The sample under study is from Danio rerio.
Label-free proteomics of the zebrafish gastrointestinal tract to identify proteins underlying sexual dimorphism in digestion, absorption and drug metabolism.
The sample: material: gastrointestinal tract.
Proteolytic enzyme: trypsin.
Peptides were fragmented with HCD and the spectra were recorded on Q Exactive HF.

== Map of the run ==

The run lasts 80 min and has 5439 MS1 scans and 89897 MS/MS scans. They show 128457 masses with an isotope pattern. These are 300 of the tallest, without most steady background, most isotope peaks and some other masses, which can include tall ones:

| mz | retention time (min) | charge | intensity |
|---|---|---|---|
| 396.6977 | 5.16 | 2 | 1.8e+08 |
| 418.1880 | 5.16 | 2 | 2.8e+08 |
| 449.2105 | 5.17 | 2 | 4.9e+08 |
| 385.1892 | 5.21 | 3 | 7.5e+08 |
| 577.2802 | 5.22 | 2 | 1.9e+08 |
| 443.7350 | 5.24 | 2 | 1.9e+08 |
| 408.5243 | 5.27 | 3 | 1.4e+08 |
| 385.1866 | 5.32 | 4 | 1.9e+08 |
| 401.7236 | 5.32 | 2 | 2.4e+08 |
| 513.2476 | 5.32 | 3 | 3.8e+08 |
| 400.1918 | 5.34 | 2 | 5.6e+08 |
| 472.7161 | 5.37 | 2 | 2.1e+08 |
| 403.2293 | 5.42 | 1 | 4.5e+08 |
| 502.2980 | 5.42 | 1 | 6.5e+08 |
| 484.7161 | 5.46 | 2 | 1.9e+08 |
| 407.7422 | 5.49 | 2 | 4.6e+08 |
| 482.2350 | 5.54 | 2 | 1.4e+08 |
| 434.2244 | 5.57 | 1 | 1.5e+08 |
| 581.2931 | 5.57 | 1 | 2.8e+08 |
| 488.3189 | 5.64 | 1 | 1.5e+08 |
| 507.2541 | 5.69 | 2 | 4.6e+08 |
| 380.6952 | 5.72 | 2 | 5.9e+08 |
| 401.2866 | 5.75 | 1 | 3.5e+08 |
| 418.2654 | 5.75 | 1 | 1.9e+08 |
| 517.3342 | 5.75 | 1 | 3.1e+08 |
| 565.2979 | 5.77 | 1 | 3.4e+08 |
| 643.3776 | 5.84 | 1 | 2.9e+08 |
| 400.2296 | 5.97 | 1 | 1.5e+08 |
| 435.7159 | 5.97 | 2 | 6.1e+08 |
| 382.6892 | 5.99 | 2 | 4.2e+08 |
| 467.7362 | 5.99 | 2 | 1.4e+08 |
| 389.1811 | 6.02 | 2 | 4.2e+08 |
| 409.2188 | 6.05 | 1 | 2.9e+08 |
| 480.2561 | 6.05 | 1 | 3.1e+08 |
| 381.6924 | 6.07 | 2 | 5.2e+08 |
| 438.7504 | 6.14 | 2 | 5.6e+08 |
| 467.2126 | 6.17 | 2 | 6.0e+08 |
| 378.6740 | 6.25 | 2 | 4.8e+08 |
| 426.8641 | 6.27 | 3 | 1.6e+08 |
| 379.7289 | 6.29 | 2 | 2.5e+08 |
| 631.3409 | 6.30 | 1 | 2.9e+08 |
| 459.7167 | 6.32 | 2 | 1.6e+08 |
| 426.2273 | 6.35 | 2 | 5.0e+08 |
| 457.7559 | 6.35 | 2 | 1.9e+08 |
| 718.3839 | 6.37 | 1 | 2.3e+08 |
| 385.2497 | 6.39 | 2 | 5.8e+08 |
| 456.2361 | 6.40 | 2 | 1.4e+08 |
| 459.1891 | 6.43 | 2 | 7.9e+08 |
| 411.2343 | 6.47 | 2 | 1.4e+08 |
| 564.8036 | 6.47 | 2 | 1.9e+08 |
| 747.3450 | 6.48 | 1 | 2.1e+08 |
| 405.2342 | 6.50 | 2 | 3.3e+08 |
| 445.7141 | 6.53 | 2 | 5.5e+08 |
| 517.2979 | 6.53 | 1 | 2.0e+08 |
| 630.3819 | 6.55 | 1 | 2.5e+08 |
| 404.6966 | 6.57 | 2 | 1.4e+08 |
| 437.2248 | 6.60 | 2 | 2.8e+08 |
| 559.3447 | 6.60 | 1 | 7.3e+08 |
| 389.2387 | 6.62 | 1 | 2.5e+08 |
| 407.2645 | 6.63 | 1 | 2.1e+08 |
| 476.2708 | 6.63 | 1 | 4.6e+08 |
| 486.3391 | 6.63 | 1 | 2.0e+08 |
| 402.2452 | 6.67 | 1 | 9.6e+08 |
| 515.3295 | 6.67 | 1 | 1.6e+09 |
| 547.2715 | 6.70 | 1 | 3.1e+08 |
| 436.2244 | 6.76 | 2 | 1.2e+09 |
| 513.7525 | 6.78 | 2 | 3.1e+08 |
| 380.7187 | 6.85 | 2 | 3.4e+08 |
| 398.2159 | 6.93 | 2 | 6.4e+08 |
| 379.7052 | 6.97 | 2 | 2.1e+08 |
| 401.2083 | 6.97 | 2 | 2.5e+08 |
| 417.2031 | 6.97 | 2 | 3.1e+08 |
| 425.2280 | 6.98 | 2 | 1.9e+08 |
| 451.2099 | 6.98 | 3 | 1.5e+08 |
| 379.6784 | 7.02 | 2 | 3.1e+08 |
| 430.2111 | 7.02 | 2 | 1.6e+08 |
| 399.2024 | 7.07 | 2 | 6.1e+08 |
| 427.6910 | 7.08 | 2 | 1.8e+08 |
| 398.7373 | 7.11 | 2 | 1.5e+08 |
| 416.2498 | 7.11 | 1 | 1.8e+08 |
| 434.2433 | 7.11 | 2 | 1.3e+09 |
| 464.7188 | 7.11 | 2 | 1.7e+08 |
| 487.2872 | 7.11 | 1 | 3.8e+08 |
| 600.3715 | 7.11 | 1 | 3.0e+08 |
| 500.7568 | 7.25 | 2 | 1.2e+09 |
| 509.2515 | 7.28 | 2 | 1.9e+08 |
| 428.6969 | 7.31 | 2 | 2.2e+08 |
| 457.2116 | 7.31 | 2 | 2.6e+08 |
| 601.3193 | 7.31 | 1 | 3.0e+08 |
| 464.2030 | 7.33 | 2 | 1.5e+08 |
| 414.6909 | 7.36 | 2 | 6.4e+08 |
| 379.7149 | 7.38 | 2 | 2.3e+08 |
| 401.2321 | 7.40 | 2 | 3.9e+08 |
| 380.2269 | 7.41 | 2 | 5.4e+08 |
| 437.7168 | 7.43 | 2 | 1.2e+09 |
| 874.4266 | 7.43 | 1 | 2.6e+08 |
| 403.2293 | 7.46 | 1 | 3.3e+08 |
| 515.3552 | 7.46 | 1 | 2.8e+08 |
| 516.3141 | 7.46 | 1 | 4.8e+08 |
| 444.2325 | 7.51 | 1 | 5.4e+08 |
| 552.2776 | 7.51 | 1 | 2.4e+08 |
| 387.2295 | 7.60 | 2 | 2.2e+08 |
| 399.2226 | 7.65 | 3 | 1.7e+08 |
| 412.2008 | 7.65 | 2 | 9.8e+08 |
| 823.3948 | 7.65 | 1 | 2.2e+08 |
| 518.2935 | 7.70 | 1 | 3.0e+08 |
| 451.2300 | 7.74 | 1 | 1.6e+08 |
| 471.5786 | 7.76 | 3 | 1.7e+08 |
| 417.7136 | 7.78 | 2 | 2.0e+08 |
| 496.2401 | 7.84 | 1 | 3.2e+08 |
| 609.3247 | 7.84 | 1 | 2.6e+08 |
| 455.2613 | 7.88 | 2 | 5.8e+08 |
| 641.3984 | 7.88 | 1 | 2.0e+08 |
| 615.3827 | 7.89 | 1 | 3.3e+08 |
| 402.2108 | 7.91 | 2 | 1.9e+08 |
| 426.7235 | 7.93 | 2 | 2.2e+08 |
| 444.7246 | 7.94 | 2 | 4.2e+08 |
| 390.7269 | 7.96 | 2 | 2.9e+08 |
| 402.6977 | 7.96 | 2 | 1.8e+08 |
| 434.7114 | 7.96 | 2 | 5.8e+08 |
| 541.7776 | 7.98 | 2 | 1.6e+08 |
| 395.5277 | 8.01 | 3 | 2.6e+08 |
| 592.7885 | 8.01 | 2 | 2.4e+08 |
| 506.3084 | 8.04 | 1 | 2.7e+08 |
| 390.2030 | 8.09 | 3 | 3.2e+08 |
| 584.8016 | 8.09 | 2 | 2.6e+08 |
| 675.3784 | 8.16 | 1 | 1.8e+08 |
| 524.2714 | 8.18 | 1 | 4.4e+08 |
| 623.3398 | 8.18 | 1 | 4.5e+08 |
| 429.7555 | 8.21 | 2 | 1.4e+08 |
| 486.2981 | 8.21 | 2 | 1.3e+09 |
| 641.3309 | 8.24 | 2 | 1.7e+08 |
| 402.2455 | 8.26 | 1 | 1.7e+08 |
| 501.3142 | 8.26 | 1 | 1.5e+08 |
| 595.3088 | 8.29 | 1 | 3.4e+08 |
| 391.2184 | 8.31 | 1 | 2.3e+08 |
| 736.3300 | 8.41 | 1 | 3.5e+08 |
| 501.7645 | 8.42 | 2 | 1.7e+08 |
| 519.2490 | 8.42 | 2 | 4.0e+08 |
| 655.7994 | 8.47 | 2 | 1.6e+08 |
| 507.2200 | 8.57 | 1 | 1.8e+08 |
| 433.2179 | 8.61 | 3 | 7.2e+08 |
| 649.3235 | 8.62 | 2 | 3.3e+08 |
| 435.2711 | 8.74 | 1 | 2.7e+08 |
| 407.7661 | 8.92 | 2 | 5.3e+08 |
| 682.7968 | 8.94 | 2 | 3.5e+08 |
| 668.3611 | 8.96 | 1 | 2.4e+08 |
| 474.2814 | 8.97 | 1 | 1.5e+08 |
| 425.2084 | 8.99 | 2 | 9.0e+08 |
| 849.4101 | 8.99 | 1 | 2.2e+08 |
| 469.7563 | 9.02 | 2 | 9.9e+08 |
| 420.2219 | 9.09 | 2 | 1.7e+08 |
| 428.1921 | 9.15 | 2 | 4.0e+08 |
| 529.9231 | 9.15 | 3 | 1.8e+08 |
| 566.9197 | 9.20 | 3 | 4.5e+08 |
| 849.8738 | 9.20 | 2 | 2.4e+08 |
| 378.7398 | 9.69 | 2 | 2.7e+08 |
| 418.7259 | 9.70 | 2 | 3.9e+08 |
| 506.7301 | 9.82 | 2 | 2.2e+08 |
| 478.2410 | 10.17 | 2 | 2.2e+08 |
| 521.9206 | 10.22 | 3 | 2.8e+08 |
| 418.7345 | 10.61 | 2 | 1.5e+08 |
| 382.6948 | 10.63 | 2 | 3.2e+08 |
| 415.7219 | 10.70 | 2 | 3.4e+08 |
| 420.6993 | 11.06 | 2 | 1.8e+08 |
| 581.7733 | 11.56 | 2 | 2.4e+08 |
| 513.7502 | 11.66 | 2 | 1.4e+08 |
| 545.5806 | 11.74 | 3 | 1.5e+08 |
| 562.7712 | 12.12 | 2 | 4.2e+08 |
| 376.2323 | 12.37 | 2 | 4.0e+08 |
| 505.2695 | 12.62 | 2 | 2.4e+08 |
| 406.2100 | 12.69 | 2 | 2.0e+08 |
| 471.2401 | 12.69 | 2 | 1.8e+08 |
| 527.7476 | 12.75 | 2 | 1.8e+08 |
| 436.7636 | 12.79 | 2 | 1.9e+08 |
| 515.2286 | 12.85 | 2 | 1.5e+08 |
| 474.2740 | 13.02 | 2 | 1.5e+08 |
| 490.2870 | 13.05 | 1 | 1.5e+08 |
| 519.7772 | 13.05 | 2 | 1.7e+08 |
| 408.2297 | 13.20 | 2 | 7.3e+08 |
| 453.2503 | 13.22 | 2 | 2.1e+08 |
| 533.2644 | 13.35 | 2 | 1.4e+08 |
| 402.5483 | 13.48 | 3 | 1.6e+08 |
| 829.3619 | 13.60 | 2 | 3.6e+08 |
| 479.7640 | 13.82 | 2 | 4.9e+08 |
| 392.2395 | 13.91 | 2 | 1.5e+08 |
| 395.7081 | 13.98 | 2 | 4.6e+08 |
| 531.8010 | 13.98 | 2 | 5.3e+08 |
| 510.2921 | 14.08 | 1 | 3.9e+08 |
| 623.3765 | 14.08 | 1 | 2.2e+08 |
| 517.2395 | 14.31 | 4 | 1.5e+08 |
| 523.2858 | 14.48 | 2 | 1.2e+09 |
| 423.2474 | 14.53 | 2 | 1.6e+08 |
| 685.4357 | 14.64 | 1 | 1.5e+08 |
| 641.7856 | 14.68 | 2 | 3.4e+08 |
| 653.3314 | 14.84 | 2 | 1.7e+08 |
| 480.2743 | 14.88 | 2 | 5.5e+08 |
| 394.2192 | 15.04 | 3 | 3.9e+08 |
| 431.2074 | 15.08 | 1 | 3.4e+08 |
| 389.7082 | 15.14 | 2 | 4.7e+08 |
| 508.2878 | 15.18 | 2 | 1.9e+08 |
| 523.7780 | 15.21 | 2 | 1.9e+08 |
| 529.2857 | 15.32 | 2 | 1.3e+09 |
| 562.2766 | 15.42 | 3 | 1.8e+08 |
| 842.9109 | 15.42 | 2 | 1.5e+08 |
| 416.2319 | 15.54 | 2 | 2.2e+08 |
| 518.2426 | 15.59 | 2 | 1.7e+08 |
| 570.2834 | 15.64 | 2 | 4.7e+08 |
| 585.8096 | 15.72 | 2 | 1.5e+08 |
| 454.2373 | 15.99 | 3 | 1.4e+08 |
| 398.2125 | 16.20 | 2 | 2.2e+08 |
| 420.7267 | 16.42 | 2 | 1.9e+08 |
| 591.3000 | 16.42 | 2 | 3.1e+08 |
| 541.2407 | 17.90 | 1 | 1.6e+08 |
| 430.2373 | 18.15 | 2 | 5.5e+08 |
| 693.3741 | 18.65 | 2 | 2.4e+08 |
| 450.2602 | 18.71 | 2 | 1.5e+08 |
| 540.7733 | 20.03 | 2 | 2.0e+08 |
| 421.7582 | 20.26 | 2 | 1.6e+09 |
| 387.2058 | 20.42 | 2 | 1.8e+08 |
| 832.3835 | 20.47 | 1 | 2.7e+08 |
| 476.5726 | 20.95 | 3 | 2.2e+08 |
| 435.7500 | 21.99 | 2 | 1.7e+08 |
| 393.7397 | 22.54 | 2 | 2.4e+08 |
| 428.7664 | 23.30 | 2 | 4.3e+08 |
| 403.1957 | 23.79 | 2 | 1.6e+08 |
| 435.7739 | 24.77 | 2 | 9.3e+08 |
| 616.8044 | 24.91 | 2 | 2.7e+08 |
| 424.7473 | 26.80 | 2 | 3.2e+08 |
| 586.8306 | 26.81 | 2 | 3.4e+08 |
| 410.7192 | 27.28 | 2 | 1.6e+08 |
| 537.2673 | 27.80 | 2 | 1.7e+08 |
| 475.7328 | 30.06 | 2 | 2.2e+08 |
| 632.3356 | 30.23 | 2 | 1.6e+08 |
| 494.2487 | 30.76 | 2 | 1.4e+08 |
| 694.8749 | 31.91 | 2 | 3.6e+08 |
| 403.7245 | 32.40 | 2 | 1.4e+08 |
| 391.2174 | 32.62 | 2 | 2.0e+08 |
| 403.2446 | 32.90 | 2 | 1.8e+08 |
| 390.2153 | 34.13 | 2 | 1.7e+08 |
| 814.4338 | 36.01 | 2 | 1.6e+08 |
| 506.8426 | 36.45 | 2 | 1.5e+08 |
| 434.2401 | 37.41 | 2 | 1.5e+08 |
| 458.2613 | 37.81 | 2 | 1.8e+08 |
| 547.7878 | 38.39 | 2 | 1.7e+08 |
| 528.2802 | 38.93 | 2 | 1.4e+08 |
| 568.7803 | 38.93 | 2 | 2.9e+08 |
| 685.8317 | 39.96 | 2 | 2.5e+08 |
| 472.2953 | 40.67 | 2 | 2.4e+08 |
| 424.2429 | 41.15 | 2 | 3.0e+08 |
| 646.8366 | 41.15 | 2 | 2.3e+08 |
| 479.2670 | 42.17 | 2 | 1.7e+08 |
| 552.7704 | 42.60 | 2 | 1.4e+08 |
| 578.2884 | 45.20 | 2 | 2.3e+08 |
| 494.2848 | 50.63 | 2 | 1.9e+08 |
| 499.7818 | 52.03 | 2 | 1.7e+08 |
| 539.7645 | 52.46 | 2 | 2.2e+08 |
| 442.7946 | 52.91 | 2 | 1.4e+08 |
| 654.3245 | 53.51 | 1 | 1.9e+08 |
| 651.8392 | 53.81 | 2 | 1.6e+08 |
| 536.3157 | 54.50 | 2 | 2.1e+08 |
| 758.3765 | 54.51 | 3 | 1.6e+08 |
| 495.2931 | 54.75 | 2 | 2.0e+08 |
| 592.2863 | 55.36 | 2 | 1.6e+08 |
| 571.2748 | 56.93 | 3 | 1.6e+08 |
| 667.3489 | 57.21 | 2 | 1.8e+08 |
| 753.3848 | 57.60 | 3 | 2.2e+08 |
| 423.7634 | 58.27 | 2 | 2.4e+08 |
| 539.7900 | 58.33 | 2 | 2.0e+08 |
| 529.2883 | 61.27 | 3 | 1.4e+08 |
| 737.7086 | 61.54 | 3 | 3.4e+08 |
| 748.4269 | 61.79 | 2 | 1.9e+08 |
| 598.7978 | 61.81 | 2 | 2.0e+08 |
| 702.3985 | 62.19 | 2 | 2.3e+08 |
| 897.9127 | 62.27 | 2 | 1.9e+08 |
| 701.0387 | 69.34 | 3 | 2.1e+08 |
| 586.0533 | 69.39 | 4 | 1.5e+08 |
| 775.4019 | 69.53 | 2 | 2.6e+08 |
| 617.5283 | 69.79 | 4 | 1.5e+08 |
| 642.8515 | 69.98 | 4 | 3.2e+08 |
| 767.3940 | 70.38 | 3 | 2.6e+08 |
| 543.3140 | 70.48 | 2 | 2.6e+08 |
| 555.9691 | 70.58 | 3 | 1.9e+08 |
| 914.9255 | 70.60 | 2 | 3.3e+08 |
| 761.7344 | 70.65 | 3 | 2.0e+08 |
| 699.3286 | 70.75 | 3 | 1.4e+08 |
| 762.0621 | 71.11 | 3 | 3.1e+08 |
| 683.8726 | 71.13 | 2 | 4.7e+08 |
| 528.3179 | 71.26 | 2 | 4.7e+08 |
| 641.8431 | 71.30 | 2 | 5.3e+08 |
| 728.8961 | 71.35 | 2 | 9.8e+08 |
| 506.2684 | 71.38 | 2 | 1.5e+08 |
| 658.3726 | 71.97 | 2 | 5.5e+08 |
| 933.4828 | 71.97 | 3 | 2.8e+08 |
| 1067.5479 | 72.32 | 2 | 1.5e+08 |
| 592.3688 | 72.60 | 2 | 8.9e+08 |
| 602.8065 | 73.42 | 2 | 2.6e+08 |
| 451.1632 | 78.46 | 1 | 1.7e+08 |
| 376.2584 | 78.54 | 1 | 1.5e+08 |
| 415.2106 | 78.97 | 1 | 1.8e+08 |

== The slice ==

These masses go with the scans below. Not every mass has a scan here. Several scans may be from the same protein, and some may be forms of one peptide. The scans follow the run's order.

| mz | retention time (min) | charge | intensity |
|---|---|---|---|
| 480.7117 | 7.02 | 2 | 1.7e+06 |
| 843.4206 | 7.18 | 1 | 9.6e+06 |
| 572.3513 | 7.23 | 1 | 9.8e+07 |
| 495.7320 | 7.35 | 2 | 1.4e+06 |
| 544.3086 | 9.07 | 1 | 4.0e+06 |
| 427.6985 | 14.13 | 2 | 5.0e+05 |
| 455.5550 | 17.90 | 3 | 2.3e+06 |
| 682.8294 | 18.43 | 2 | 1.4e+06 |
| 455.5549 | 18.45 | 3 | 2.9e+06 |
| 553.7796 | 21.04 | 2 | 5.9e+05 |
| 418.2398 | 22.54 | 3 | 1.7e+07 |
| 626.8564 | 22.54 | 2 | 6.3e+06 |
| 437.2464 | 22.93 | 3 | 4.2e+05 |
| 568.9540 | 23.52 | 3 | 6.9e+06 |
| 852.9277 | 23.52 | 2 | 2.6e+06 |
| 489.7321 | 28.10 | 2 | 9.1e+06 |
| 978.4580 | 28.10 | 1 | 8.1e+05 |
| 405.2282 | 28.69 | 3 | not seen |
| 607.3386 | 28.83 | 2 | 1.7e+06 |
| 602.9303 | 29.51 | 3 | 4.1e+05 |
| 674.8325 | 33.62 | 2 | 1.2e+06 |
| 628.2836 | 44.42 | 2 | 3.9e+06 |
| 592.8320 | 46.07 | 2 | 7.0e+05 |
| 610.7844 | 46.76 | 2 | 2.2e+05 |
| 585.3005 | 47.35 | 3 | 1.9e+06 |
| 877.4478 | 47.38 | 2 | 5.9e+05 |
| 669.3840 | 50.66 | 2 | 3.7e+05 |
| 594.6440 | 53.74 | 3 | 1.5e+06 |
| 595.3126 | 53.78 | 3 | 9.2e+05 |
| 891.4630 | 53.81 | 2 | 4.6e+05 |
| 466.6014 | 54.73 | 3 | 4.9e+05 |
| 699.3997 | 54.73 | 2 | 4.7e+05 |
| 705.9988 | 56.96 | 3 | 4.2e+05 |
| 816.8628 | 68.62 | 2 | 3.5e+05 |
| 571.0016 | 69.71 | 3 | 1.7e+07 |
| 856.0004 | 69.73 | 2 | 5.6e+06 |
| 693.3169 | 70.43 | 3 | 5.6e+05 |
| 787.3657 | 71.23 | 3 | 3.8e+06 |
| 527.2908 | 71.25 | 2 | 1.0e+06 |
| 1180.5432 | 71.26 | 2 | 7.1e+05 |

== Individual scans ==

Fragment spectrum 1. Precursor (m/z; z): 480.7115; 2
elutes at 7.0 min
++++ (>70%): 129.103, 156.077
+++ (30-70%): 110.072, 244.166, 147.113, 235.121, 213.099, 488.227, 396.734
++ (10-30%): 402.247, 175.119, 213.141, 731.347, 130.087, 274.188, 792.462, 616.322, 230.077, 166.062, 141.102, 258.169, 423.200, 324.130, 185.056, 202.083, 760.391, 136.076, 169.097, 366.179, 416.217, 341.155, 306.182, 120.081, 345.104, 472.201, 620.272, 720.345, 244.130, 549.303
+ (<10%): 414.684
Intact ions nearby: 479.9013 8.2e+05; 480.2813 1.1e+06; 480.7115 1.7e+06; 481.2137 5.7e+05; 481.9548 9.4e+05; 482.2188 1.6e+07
Peaks accounted for: y1 +H (156.077); y2 +G (213.099); y3 +Q (341.155); y4 +F (488.227); y5 +K (616.322); y6 +D (731.347); y6++ (366.179); y7++ +N (423.200); b2 +DN (230.077); b3 +D (345.104); b5 +KF (620.272); y3-NH3 (324.130); y7-NH3++ (414.684); a2 (202.083); precursor-NH3++ (472.201); int. DK (244.130); immonium H (110.072); immonium F (120.081)
Likeliest peptide: DNDKFQGH
Assignment confidence: 0.99
From: Fgg protein (fgg, Q7ZVG7)

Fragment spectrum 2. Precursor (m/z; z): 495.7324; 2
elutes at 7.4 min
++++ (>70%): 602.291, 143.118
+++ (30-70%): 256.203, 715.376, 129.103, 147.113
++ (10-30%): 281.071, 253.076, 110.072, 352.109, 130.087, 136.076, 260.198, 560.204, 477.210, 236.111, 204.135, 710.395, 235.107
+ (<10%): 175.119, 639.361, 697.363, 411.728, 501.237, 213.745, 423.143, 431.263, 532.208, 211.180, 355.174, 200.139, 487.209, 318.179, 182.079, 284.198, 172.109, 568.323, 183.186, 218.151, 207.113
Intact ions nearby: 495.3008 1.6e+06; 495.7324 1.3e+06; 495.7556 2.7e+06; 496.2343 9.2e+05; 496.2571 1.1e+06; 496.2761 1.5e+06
Peaks accounted for: y1 +K (147.113); y2 +G (204.135); y3 +N (318.179); y4 +L (431.263); y5 +H (568.323); y6 +A (639.361); y7 +A (710.395); b2 +C[Pyro-carbamidomethyl]H (281.071); b3 +A (352.109); b4 +A (423.143); b5 +H (560.204); y1-H2O (129.103); y1-NH3 (130.087); a2 (253.076); a5 (532.208); immonium H (110.072)
Likeliest peptide: C[Pyro-carbamidomethyl]HAAHLNGK
Assignment confidence: 0.75
From: Fgg protein (fgg, Q7ZVG7), if the peptide is right

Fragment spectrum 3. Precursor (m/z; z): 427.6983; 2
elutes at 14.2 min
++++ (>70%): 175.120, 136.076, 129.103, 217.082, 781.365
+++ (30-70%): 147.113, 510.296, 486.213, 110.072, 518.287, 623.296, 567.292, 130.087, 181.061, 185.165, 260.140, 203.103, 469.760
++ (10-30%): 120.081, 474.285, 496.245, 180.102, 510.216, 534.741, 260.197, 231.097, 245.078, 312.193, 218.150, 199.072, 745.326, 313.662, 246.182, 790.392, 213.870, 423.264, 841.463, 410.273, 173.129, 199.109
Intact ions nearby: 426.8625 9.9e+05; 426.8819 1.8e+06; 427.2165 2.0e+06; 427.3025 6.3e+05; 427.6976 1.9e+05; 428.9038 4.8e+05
Peaks accounted for: y1 +K (147.113); y4 +DFS (496.245); y1-H2O (129.103); y1-NH3 (130.087); immonium F (120.081)
Likeliest peptide: DGSVDFSK
Assignment confidence: 0.90
From: Fgg protein (fgg, Q7ZVG7)

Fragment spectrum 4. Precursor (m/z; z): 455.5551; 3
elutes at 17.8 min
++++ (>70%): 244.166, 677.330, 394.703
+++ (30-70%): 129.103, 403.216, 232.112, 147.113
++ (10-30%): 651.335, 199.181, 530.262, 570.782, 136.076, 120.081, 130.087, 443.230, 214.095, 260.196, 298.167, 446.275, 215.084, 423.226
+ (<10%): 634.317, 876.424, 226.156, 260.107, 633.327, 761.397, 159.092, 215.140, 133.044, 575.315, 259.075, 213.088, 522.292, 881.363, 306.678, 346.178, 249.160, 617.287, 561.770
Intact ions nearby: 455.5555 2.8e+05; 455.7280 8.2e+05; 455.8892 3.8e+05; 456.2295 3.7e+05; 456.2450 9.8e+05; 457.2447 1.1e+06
Peaks accounted for: y1 +K (147.113); y4 +GNK (446.275); y5 +E (575.315); y6 +W (761.397); y7 +D (876.424); y9++ +M[Oxidation]V (561.770); y1-H2O (129.103); y1-NH3 (130.087); y10-H2O++ (617.287); a2 (215.140); immonium W (159.092)
Likeliest peptide: IEM[Oxidation]VDWEGNKK
Assignment confidence: 0.90
From: Fgg protein (fgg, Q7ZVG7)

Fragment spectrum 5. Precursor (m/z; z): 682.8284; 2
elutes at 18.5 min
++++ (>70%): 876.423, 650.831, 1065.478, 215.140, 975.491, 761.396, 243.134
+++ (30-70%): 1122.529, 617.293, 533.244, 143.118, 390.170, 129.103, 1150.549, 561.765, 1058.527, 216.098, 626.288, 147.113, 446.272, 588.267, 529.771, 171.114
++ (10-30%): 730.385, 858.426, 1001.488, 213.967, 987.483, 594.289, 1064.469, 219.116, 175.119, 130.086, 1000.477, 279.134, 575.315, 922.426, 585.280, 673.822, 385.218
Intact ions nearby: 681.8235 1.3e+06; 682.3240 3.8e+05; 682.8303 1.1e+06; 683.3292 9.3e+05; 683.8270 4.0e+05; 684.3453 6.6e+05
Same neutral mass as scan 4, at another charge. Recurring here: that scan's y1, y4, y5, y6, y7 and y9++.
Peaks accounted for: y1 +K (147.113); y4 +GNK (446.272); y5 +E (575.315); y6 +W (761.396); y7 +D (876.423); y8 +V (975.491); y9 +M[Oxidation] (1122.529); y9++ (561.765); y10++ +E (626.288); b2 +IE (243.134); b3 +M[Oxidation] (390.170); y1-H2O (129.103); y1-NH3 (130.086); y9-CH4SO (1058.527); y9-CH4SO++ (529.771); y10-CH4SO++ (594.289); a2 (215.140); precursor-CH4SO++ (650.831); precursor-H2O++ (673.822)
Likeliest peptide: IEM[Oxidation]VDWEGNKK
Assignment confidence: 0.99
From: Fgg protein (fgg, Q7ZVG7)

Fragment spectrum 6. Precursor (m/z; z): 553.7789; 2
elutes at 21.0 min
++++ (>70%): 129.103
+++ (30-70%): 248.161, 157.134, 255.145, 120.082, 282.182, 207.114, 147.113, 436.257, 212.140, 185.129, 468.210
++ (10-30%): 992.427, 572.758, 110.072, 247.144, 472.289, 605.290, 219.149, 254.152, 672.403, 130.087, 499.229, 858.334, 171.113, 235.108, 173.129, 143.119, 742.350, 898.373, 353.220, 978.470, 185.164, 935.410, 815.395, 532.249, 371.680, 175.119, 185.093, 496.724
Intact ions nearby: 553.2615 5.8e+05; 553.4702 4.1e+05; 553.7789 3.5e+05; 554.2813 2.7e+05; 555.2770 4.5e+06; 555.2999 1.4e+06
Peaks accounted for: y1 +K (147.113); y7 (815.395); y8 +Y (978.470); y1-H2O (129.103); y1-NH3 (130.087); immonium F (120.082)
Likeliest peptide: KYADYATFK
Assignment confidence: 0.75
From: Fgg protein (fgg, Q7ZVG7), if the peptide is right

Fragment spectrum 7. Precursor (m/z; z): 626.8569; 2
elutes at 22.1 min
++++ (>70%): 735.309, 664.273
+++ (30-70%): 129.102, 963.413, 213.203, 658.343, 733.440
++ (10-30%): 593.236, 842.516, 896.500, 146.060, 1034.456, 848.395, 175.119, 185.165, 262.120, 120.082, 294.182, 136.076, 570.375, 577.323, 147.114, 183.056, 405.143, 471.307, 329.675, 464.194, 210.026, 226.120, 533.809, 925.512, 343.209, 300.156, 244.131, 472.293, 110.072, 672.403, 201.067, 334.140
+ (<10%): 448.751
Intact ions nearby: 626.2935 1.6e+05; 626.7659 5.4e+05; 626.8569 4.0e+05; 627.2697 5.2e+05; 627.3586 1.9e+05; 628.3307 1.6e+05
Peaks accounted for: y1 +R (175.119); y3 +PA (343.209); y4 +K (471.307); y5 +V (570.375); y6 +Y (733.440); y7 +Y (896.500); y7++ (448.751); y9++ +GL (533.809); y10++ +S (577.323); b3 +VSG (244.131); b3-H2O (226.120); immonium Y (136.076)
Likeliest peptide: VSGLYYVKPAR
Assignment confidence: 0.99
From: Fgg protein (fgg, Q7ZVG7)

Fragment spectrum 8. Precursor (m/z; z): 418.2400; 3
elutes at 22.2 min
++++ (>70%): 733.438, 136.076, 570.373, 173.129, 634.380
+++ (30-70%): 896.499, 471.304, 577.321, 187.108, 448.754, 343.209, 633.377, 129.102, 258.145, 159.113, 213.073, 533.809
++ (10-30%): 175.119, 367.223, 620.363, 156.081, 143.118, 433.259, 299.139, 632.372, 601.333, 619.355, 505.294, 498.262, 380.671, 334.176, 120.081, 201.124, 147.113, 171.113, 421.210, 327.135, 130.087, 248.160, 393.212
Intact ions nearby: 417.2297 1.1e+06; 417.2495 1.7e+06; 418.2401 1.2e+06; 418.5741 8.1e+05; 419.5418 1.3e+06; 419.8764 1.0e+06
The same neutral mass as scan 7, at another charge and at about the same time. Shared peaks include that scan's y3, y4, y5, y6, y7, y7++, y9++ and y10++.
Peaks accounted for: y1 +R (175.119); y3 +PA (343.209); y4 +K (471.304); y5 +V (570.373); y6 +Y (733.438); y6++ (367.223); y7 +Y (896.499); y7++ (448.754); y8++ +L (505.294); y9++ +G (533.809); y10++ +S (577.321); b2 +VS (187.108); a2 (159.113); int. GL-CO (143.118); int. GL (171.113); int. SGL (258.145); int. YY-CO (299.139); int. YY (327.135); int. GLY (334.176); int. SGLY (421.210); immonium Y (136.076)
Likeliest peptide: VSGLYYVKPAR
Assignment confidence: 0.99
From: Fgg protein (fgg, Q7ZVG7)

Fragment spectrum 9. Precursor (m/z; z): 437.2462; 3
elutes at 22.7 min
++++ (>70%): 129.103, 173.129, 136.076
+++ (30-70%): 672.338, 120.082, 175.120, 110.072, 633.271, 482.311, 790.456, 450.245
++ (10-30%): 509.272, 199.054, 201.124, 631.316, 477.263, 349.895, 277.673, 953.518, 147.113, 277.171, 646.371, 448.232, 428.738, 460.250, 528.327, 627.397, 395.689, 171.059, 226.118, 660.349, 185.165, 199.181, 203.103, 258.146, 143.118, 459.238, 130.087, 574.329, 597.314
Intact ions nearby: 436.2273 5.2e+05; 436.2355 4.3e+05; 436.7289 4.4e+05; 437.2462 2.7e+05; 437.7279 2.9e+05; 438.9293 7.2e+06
Relative to scan 7, the neutral mass is about 57.02 Da heavier. Recurring here: that scan's y1. Moved by the same mass, divided by the ion's charge: scan 7's y4 to 528.327, y5 to 627.397, y6 to 790.456, y7 to 953.518, y7++ to 477.263.
Peaks accounted for: y1 +R (175.120); y4 +K[Carbamidomethyl]PA (528.327); y5 +V (627.397); y6 +Y (790.456); y7 +Y (953.518); y7++ (477.263); y10-NH3++ (597.314); b3-H2O (226.118); int. SGL (258.146); immonium Y (136.076)
Likeliest peptide: VSGLYYVK[Carbamidomethyl]PAR
Assignment confidence: 0.70
From: Fgg protein (fgg, Q7ZVG7), if the peptide is right

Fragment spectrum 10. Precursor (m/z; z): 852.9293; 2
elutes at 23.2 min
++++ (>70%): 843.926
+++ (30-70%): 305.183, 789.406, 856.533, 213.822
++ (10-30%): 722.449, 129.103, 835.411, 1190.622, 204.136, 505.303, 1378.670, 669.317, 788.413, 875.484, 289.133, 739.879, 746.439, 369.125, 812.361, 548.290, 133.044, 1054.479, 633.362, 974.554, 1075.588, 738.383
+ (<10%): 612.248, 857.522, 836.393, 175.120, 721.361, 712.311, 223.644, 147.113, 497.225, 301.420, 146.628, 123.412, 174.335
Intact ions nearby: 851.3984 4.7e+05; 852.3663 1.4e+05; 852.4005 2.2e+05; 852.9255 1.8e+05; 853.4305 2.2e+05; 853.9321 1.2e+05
Peaks accounted for: y1 +K (147.113); y2 +G (204.136); y3 +T (305.183); y5 +TV (505.303); y6 +Q (633.362); y7 +I (746.439); y8 +E (875.484); y9 +V (974.554); y10 +T (1075.588); y11 +D (1190.622); y13++ +C[Carbamidomethyl]K (739.879); y14++ +P (788.413); y1-H2O (129.103); b3-H2O (369.125); b4-H2O (497.225); b5-H2O (612.248); b7-H2O (812.361); b9-H2O (1054.479); precursor-H2O++ (843.926); int. C[Carbamidomethyl]K (289.133); immonium C(cam) (133.044)
Likeliest peptide: EPC[Carbamidomethyl]KDTVEIQTVTGK
Assignment confidence: 0.99
From: Fgg protein (fgg, Q7ZVG7)

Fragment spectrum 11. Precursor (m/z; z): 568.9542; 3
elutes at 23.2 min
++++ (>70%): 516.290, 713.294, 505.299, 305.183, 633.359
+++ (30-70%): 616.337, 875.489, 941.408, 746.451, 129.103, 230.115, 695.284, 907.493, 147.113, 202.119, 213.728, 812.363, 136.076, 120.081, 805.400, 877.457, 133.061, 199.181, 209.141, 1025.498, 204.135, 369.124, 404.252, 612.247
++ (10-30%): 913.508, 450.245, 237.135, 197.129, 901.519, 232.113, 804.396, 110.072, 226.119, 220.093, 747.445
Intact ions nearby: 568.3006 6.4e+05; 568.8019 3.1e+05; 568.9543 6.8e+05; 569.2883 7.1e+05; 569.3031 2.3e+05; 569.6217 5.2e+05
The same neutral mass as scan 10, at another charge and at about the same time. Shared peaks include that scan's y1, y2, y3, y5, y6, y7 and y8.
Peaks accounted for: y1 +K (147.113); y2 +G (204.135); y3 +T (305.183); y4 +V (404.252); y5 +T (505.299); y6 +Q (633.359); y7 +I (746.451); y8 +E (875.489); y1-H2O (129.103); y6-NH3 (616.337); b3-H2O (369.124); b5-H2O (612.247); b6-H2O (713.294); b7-H2O (812.363); b8-H2O (941.408); int. QT-CO (202.119); int. QT (230.115)
Likeliest peptide: EPC[Carbamidomethyl]KDTVEIQTVTGK
Assignment confidence: 0.99
From: Fgg protein (fgg, Q7ZVG7)

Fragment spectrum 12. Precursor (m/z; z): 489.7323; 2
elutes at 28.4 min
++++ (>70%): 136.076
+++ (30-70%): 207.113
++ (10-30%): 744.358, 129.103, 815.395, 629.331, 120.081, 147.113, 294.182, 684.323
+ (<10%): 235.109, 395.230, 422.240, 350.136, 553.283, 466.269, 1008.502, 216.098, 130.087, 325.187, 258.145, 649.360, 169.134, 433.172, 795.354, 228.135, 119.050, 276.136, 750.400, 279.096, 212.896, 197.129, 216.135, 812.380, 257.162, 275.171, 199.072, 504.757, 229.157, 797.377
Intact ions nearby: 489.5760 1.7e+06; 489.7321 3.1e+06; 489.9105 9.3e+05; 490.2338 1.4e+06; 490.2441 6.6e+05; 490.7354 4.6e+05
Peaks accounted for: y1 +K (147.113); y2 +F (294.182); y3 +T (395.230); y4 +A (466.269); y5 +Y (629.331); y6 +D (744.358); y7 +A (815.395); b2 +YA (235.109); b3 +D (350.136); y1-H2O (129.103); y1-NH3 (130.087); y7-H2O (797.377); a2 (207.113); int. DY (279.096); immonium F (120.081); immonium Y (136.076)
Likeliest peptide: YADYATFK
Assignment confidence: 0.99
From: Fgg protein (fgg, Q7ZVG7)

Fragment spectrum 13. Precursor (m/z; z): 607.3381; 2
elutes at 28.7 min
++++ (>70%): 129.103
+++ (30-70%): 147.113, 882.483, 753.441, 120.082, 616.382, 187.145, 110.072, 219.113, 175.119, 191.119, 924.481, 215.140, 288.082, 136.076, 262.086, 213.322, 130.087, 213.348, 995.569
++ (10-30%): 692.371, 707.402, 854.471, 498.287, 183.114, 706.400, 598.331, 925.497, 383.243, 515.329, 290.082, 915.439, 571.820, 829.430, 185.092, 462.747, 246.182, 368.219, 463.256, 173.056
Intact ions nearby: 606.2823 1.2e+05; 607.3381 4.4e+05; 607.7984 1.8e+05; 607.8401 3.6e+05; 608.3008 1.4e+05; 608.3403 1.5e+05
Peaks accounted for: y1 +R (175.119); y4 +VLQ (515.329); y5 +T (616.382); y6 +H (753.441); y7 +E (882.483); y8 +I (995.569); y8++ (498.287); y9++ +F (571.820); b2 +AF (219.113); y6-H2O++ (368.219); a2 (191.119); precursor-H2O++ (598.331); immonium H (110.072); immonium F (120.082)
Likeliest peptide: AFIEHTVLQR
Assignment confidence: 0.99
From: Acyl-coenzyme A oxidase (acox3, A0A8M1PGE7)

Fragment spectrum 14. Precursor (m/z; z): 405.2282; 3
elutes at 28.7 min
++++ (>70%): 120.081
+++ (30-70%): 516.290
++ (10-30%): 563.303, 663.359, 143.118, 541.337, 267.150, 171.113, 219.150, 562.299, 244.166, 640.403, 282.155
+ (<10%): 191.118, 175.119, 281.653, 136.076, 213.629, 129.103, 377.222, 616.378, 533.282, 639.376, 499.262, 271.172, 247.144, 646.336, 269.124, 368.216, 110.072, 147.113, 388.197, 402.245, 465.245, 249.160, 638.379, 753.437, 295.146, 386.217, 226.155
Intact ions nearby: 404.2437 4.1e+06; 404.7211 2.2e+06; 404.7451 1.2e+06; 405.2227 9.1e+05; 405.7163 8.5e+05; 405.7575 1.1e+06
Peaks accounted for: y1 +R (175.119); y5 (616.378); y6 +H (753.437); y6++ (377.222); y6-H2O++ (368.216); y9-NH3++ (563.303); a2 (191.118); immonium H (110.072); immonium F (120.081)
Likeliest peptide: AFIEHTVLQR
Assignment confidence: 0.35
From: Acyl-coenzyme A oxidase (acox3, A0A8M1PGE7), if the peptide is right

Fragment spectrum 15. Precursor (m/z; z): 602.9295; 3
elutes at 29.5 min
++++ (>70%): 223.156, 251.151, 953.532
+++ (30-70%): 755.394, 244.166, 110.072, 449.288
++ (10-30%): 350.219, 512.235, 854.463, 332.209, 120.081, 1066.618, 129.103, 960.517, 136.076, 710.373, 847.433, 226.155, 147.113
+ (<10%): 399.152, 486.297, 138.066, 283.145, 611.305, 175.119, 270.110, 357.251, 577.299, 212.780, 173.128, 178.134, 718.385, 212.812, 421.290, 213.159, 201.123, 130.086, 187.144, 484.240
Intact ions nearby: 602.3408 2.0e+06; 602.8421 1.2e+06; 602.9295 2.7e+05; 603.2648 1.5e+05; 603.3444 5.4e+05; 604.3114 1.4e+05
Peaks accounted for: -
Likeliest peptide: none found

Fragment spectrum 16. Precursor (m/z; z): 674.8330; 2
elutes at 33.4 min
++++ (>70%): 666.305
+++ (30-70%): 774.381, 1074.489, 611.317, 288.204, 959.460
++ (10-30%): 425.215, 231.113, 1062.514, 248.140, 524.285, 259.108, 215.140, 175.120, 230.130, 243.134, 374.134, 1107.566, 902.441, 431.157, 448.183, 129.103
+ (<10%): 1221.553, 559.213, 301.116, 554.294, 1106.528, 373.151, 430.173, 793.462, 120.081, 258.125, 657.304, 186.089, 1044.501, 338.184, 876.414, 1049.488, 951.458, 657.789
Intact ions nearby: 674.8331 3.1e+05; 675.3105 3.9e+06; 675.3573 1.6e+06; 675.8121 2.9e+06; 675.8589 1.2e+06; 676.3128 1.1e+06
Relative to scan 5, this peptide measures about 15.99 Da lighter. Shared peaks include that scan's b2 and y7. Moved by the same mass: scan 5's y9 to 1106.528.
Peaks accounted for: y7 (876.414); y9 +MV (1106.528); b2 +IE (243.134); y1-H2O (129.103); a2 (215.140)
Likeliest peptide: IEMVDWEGNKK
Assignment confidence: 0.60
From: Fgg protein (fgg, Q7ZVG7), if the peptide is right
Likely also present: QFDGQYSVSYR, 2+, precursor 675.31. Ions: y1 (175.120); y2 (338.184); y3 (425.215); b4 (448.183); y4 (524.285); y5 (611.317); y6 (774.381); y7 (902.441); y8 (959.460); y9 (1074.489); y10 (1221.553)

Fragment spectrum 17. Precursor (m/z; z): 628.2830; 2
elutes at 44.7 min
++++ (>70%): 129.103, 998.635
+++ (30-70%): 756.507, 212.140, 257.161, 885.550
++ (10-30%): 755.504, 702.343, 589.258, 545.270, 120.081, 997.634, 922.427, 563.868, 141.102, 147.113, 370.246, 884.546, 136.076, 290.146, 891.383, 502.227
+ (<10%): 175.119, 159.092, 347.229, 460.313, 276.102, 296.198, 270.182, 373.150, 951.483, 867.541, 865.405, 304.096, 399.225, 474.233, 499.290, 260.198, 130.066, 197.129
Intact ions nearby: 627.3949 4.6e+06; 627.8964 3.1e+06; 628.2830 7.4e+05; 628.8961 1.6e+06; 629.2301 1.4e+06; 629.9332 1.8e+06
Peaks accounted for: y1 +R (175.119); y2 +D (290.146); y4 +PD (502.227); y5 +S (589.258); y6 +L (702.343); y7 +Y (865.405); y8 +G (922.427); b4-H2O (373.150); immonium F (120.081); immonium Y (136.076)
Likeliest peptide: EGFGYLSPDDR
Assignment confidence: 0.99
From: Fgg protein (fgg, Q7ZVG7)

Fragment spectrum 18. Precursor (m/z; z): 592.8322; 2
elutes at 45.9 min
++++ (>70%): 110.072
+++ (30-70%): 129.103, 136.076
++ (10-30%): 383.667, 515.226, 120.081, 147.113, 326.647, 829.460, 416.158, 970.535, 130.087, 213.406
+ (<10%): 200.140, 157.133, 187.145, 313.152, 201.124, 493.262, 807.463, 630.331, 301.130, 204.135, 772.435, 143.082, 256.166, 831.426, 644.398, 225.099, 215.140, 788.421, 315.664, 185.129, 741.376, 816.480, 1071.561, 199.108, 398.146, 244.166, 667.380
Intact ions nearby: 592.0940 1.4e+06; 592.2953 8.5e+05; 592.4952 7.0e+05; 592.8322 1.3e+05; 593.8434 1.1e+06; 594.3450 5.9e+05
Peaks accounted for: y1 +K (147.113); y2 +P (244.166); y6 (644.398); y7 +Y (807.463); y8 +Y (970.535); b2 +IT (215.140); y1-H2O (129.103); y1-NH3 (130.087); a2 (187.145); immonium Y (136.076)
Likeliest peptide: ITYYITVSPK
Assignment confidence: 0.99
From: Activated leukocyte cell adhesion molecule b (alcamb, F1QE54)

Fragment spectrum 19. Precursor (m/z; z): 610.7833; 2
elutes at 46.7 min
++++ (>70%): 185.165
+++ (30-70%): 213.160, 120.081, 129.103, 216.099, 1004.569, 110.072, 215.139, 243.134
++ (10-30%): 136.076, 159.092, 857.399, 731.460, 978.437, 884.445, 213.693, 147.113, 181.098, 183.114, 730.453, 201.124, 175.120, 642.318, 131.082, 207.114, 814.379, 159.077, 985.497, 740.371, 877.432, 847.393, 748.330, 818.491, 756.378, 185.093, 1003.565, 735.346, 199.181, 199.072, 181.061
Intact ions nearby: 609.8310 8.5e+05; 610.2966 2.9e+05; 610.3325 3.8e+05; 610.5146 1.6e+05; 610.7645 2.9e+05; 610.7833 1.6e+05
Against scan 5, the neutral mass is about 144.09 Da lighter. Shared peaks include that scan's b2 and y1. Moved by the same mass: scan 5's y9 to 978.437 (y8 here).
Peaks accounted for: y1 +K (147.113); y6 (748.330); y7 +V (847.393); y8 +M (978.437); b2 +IE (243.134); y1-H2O (129.103); a2 (215.139); immonium W (159.092)
Likeliest peptide: IEMVDWEGNK
Assignment confidence: 0.90
From: Fgg protein (fgg, Q7ZVG7)

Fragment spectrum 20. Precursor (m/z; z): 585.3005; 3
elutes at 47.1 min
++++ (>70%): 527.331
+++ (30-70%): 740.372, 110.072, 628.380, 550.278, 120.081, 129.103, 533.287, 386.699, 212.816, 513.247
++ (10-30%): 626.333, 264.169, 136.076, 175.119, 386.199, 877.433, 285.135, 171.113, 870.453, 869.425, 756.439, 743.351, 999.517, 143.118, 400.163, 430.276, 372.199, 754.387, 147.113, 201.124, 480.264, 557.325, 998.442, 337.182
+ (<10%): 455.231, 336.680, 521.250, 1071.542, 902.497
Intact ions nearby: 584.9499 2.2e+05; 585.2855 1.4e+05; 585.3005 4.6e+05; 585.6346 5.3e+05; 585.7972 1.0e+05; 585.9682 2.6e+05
Peaks accounted for: y1 +R (175.119); y4 +AAL (430.276); y5 +P (527.331); y5++ (264.169); y6 +T (628.380); y7 +Q (756.439); b2 +FH (285.135); b3 +D (400.163); b4 +L (513.247); b5 +I (626.333); b6 +Q (754.387); b7 +D (869.425); immonium H (110.072); immonium F (120.081)
Likeliest peptide: FHDLIQDEQTPAALR
Assignment confidence: 0.99
From: Acyl-coenzyme A oxidase (acox3, A0A8M1PGE7)

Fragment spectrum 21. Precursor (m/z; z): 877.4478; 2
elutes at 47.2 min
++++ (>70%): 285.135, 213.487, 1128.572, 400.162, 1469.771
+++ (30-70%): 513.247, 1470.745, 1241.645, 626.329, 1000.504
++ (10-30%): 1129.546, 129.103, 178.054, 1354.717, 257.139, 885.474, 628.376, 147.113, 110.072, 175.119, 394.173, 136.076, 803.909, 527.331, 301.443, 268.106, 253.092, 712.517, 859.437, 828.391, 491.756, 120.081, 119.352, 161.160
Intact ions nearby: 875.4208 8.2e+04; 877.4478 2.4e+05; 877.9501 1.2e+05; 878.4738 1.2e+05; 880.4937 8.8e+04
The same neutral mass as scan 20, at another charge and at about the same time. The peaks in common include scan 20's b2, b3, b4, b5, y1, y5 and y6.
Peaks accounted for: y1 +R (175.119); y5 (527.331); y6 +T (628.376); y8 +EQ (885.474); y9 +D (1000.504); y10 +Q (1128.572); y11 +I (1241.645); y12 +L (1354.717); y13 +D (1469.771); y14++ +H (803.909); b2 +FH (285.135); b3 +D (400.162); b4 +L (513.247); b5 +I (626.329); y9-H2O++ (491.756); a2 (257.139); int. HD (253.092); immonium H (110.072); immonium F (120.081)
Likeliest peptide: FHDLIQDEQTPAALR
Assignment confidence: 0.99
From: Acyl-coenzyme A oxidase (acox3, A0A8M1PGE7)

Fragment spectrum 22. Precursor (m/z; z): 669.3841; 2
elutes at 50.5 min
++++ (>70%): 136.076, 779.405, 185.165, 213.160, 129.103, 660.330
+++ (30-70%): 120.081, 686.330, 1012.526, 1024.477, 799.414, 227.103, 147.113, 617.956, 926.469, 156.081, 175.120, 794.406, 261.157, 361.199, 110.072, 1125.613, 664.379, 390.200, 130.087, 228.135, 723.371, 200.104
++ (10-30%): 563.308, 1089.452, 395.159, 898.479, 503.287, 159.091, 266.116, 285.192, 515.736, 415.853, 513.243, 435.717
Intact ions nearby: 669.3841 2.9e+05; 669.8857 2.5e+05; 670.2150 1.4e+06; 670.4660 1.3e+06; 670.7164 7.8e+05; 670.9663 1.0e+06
Peaks accounted for: y1 +K (147.113); y5 (686.330); y6 +I (799.414); y7 +V (898.479); y8 +N (1012.526); y9 +L (1125.613); y9++ (563.308); b2 +VL (213.160); y1-H2O (129.103); y1-NH3 (130.087); a2 (185.165); immonium H (110.072)
Likeliest peptide: VLLNVIHEC[Carbamidomethyl]LK
Assignment confidence: 0.99
From: Mitogen-activated protein kinase kinase kinase 4 (map3k4, A0A0R4IK63)

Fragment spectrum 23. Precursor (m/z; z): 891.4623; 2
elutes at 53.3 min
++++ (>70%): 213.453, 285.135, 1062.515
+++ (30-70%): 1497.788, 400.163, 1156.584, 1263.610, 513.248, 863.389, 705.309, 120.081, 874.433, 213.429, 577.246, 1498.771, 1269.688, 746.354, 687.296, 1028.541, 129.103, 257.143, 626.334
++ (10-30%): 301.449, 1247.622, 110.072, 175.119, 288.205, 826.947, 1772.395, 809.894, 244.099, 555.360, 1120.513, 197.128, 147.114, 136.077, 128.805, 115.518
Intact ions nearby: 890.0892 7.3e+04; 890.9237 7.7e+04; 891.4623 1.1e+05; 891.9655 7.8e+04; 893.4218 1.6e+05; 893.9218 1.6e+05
Peaks accounted for: y1 +R (175.119); y2 +L (288.205); y5 +PAV (555.360); y9 (1028.541); y10 +Q (1156.584); y11 +I (1269.688); y13 +DL (1497.788); b2 +FH (285.135); b3 +D (400.163); b4 +L (513.248); b5 +I (626.334); a2 (257.143); immonium H (110.072); immonium F (120.081)
Likeliest peptide: FHDLIQDEQTPAVLR
Assignment confidence: 0.99
From: a variant or close relative of Acyl-coenzyme A oxidase (acox3, A0A8M1PGE7)

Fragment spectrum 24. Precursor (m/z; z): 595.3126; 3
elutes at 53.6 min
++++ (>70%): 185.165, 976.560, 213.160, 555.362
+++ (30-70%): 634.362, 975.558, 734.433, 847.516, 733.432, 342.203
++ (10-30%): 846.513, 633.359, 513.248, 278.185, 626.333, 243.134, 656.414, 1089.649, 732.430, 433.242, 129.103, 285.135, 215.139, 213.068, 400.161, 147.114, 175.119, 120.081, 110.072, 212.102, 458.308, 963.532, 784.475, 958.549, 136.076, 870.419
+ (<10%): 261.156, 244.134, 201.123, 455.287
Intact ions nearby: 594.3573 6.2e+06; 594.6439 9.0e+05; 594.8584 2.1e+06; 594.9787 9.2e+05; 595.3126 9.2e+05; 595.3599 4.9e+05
Peaks accounted for: y1 +R (175.119); y4 +AVL (458.308); y5 +P (555.362); y5++ (278.185); y6 +T (656.414); y7 +Q (784.475); b2 +FH (285.135); b3 +D (400.161); b4 +L (513.248); b5 +I (626.333); int. DLI (342.203); immonium H (110.072); immonium F (120.081)
Likeliest peptide: FHDLIQDEQTPAVLR as its M+2 isotope
Assignment confidence: 0.99
From: a variant or close relative of Acyl-coenzyme A oxidase (acox3, A0A8M1PGE7)

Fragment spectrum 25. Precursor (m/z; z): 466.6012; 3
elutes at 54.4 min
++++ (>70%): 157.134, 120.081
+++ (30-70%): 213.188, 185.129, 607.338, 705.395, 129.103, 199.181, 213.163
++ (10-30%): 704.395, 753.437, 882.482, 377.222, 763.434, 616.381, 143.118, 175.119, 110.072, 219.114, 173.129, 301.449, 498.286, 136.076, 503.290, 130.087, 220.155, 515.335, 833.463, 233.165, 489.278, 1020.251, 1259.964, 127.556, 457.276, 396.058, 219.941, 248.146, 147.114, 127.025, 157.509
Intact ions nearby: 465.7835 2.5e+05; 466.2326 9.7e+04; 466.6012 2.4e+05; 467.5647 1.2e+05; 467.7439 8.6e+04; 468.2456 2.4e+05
Relative to scan 13, the neutral mass is about 184.12 Da heavier. Recurring here: scan 13's y1, y4, y5, y6, y7 and y8++.
Peaks accounted for: y1 +R (175.119); y4 +VLQ (515.335); y5 +T (616.381); y6 +H (753.437); y6++ (377.222); y7 +E (882.482); y8++ +I (498.286); y10++ +AF (607.338); b2 +AI (185.129); y8-H2O++ (489.278); a2 (157.134); int. AF (219.114); immonium H (110.072); immonium F (120.081)
Likeliest peptide: AIAFIEHTVLQR
Assignment confidence: 0.99
From: Acyl-coenzyme A oxidase (acox3, A0A8M1PGE7)

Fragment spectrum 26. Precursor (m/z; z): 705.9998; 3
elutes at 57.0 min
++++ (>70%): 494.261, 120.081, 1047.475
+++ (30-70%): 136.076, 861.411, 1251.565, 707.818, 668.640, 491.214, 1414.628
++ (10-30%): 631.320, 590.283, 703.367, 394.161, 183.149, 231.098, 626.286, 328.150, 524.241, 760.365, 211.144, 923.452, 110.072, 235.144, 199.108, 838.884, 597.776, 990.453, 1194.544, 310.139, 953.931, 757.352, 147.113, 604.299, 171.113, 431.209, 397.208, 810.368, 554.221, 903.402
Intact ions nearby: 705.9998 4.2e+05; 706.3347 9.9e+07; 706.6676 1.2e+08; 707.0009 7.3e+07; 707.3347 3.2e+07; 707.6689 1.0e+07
Peaks accounted for: -
Likeliest peptide: no reliable match

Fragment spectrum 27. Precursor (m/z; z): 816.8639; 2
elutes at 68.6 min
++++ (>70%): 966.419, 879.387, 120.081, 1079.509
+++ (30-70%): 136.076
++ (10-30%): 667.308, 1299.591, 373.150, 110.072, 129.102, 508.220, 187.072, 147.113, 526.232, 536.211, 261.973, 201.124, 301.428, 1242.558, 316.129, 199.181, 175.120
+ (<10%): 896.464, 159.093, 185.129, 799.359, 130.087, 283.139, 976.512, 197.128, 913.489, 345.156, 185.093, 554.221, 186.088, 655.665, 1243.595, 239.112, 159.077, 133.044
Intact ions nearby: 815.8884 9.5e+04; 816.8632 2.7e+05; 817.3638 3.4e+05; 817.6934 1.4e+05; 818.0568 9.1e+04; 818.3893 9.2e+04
Compared with scan 17, the neutral mass is about 377.16 Da heavier. Shifted by that mass: that scan's y4 to 879.387 (y7 here), y6 to 1079.509 (y9 here), y7 to 1242.558 (y10 here), y8 to 1299.591 (y11 here).
Peaks accounted for: y7 (879.387); y9 +LS (1079.509); y10 +Y (1242.558); y11 +G (1299.591); b2 +EG (187.072); b5 +FGY (554.221); b6 +L (667.308); b9 +SPD (966.419); b3-H2O (316.129); b4-H2O (373.150); b5-H2O (536.211); a2 (159.077); a5 (526.232); int. SP (185.093); int. LS (201.124); immonium F (120.081); immonium Y (136.076)
Likeliest peptide: EGFGYLSPDDRTEF
Assignment confidence: 0.99
From: Fgg protein (fgg, Q7ZVG7)

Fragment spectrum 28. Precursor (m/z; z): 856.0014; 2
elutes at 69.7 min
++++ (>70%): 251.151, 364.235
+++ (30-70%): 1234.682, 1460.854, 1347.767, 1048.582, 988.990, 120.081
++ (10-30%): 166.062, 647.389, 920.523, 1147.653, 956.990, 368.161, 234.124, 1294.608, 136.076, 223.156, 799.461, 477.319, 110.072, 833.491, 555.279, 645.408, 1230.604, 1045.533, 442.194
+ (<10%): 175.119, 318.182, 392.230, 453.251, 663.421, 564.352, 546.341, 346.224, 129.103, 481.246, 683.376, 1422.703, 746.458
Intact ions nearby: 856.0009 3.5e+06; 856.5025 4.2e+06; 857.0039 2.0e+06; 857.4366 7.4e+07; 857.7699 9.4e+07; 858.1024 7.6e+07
Peaks accounted for: y1 +R (175.119); y5 (647.389); y6 +V (746.458); y7 +S (833.491); y8 +S (920.523); y9 +Q (1048.582); y10 +V (1147.653); y11 +S (1234.682); y12 +L (1347.767); y13 +L (1460.854); y14++ +H (799.461); b2 +IH (251.151); b3 +L (364.235); b4 +L (477.319); b5 +S (564.352); b6 +V (663.421); b3-H2O (346.224); b5-H2O (546.341); b6-H2O (645.408); a2 (223.156); immonium H (110.072); immonium Y (136.076)
Likeliest peptide: IHLLSVQSSVPYVLR
Assignment confidence: 0.99
From: Fgg protein (fgg, Q7ZVG7)

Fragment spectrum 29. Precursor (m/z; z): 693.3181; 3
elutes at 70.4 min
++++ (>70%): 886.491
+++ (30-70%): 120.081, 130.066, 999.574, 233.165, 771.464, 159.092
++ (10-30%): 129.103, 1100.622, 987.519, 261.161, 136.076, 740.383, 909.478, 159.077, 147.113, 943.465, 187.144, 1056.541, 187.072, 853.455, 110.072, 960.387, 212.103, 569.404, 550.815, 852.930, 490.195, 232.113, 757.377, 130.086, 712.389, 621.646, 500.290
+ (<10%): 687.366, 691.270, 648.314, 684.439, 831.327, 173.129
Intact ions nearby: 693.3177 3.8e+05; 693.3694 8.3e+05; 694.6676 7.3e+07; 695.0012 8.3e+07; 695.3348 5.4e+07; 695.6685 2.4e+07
Peaks accounted for: y6 (757.377); y7 +W (943.465); y8 +I (1056.541); b2 +DA (187.072); a2 (159.077); immonium H (110.072); immonium Y (136.076); immonium W (159.092)
Likeliest peptide: DAESGYDNGIIWATWHSR
Assignment confidence: 0.60
From: Fgg protein (fgg, Q7ZVG7), if the peptide is right

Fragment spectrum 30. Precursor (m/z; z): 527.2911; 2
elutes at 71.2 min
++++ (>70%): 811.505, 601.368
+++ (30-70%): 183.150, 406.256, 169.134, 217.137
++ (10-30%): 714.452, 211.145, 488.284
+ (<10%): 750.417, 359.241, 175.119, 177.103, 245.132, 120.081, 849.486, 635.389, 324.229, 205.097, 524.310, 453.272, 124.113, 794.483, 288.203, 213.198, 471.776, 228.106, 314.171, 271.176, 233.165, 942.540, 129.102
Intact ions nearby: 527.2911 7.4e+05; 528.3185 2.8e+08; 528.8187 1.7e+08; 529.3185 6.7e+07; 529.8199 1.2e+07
Peaks accounted for: y1 +R (175.119); y2 +I (288.203); y5 +SFL (635.389); y6 +D (750.417); y7 +V (849.486); b2 +GF (205.097); y2-NH3 (271.176); a2 (177.103); immonium F (120.081)
Likeliest peptide: GFVDSFLIR
Assignment confidence: 0.90
From: Cytochrome P450 2K1-like isoform X1 (cyp2k21, A0A8N7UVB4)

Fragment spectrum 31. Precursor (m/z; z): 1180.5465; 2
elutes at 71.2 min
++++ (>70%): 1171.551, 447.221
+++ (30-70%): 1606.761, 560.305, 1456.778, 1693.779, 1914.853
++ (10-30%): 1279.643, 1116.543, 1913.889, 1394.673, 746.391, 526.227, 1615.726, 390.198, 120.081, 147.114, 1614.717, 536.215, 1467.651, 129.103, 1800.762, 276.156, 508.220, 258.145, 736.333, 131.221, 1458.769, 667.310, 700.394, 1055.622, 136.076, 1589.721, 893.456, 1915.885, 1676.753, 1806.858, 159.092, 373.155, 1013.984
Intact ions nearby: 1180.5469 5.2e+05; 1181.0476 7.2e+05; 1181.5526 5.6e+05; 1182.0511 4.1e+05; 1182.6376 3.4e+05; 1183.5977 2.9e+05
Relative to scan 27, the neutral mass is about 727.37 Da heavier. Recurring here: scan 27's b6. Shifted by that mass: that scan's y7 to 1606.761 (y13 here), y9 to 1806.858 (y15 here).
Peaks accounted for: y1 +K (147.114); y2 +E (276.156); y3 +N (390.198); y4 +G (447.221); y5 +L (560.305); y6 +W (746.391); y7 +F (893.456); y10 +RTE (1279.643); y11 +D (1394.673); y13 +PD (1606.761); y14 +S (1693.779); y15 +L (1806.858); y17++ +GY (1013.984); b6 (667.310); b13 (1467.651); b14 +F (1614.717); b15 +W (1800.762); b16 +L (1913.889); y1-H2O (129.103); y2-H2O (258.145); y13-NH3 (1589.721); y14-NH3 (1676.753); b4-H2O (373.155); b5-H2O (536.215); b7-H2O (736.333); precursor-H2O++ (1171.551); immonium F (120.081); immonium Y (136.076); immonium W (159.092); b14 isotope (1615.726)
Likeliest peptide: EGFGYLSPDDRTEFWLGNEK
Assignment confidence: 0.99
From: Fgg protein (fgg, Q7ZVG7)

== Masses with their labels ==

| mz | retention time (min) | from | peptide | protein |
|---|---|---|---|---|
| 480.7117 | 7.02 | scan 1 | DNDKFQGH | fgg |
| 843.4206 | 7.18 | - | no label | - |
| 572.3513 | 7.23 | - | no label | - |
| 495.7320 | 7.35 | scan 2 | C[Pyro-carbamidomethyl]HAAHLNGK (uncertain) | fgg, if the peptide is right |
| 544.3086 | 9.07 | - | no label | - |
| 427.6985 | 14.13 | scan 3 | DGSVDFSK | fgg |
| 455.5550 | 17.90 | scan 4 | IEM[Oxidation]VDWEGNKK | fgg |
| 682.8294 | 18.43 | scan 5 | IEM[Oxidation]VDWEGNKK | fgg |
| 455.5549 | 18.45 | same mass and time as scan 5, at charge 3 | IEM[Oxidation]VDWEGNKK | fgg |
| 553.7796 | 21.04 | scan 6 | KYADYATFK (uncertain) | fgg, if the peptide is right |
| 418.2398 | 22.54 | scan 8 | VSGLYYVKPAR | fgg |
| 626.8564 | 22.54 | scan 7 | VSGLYYVKPAR | fgg |
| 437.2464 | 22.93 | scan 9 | VSGLYYVK[Carbamidomethyl]PAR (uncertain) | fgg, if the peptide is right |
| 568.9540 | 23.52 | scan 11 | EPC[Carbamidomethyl]KDTVEIQTVTGK | fgg |
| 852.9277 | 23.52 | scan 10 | EPC[Carbamidomethyl]KDTVEIQTVTGK | fgg |
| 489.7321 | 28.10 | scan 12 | YADYATFK | fgg |
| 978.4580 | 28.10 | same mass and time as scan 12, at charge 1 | YADYATFK | fgg |
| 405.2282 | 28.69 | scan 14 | AFIEHTVLQR (only a guess) | acox3, if the peptide is right |
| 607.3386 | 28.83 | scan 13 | AFIEHTVLQR | acox3 |
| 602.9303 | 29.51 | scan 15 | no label | - |
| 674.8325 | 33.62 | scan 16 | IEMVDWEGNKK (uncertain) | fgg, if the peptide is right |
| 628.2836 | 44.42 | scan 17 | EGFGYLSPDDR | fgg |
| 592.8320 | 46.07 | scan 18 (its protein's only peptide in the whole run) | ITYYITVSPK | alcamb (rests on one peptide) |
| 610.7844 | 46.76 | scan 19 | IEMVDWEGNK | fgg |
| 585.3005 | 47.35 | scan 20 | FHDLIQDEQTPAALR | acox3 |
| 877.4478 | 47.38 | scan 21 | FHDLIQDEQTPAALR | acox3 |
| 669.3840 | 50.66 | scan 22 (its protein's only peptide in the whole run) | VLLNVIHEC[Carbamidomethyl]LK | map3k4 (rests on one peptide) |
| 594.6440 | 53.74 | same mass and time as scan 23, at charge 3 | FHDLIQDEQTPAVLR | a variant or close relative of acox3 |
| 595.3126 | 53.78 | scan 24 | FHDLIQDEQTPAVLR as its M+2 isotope | a variant or close relative of acox3 |
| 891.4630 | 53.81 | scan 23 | FHDLIQDEQTPAVLR | a variant or close relative of acox3 |
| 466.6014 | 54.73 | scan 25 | AIAFIEHTVLQR | acox3 |
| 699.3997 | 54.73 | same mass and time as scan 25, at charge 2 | AIAFIEHTVLQR | acox3 |
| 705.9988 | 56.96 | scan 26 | no label | - |
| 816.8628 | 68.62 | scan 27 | EGFGYLSPDDRTEF | fgg |
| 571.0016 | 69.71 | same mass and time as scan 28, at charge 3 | IHLLSVQSSVPYVLR | fgg |
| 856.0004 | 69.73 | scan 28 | IHLLSVQSSVPYVLR | fgg |
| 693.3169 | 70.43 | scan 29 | DAESGYDNGIIWATWHSR (uncertain) | fgg, if the peptide is right |
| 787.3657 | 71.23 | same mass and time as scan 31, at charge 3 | EGFGYLSPDDRTEFWLGNEK | fgg |
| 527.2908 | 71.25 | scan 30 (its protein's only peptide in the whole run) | GFVDSFLIR | cyp2k21 (rests on one peptide) |
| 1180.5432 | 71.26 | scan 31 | EGFGYLSPDDRTEFWLGNEK | fgg |

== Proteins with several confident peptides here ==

- Scans 1, 3, 4, 5, 7, 8, 10, 11, 12, 17, 19, 27, 28 and 31: 11 peptides of Fgg protein (fgg, Q7ZVG7). These scans cover residues 157-171, 183-193, 219-226, 233-286 and 338-345 of its 431 residues. Scans 2, 6, 9, 16 and 29 may belong here too.
- Scans 13, 20, 21, 23, 24 and 25: 4 peptides of Acyl-coenzyme A oxidase (acox3, A0A8M1PGE7) or of its close relatives. Scan 14 may belong here too.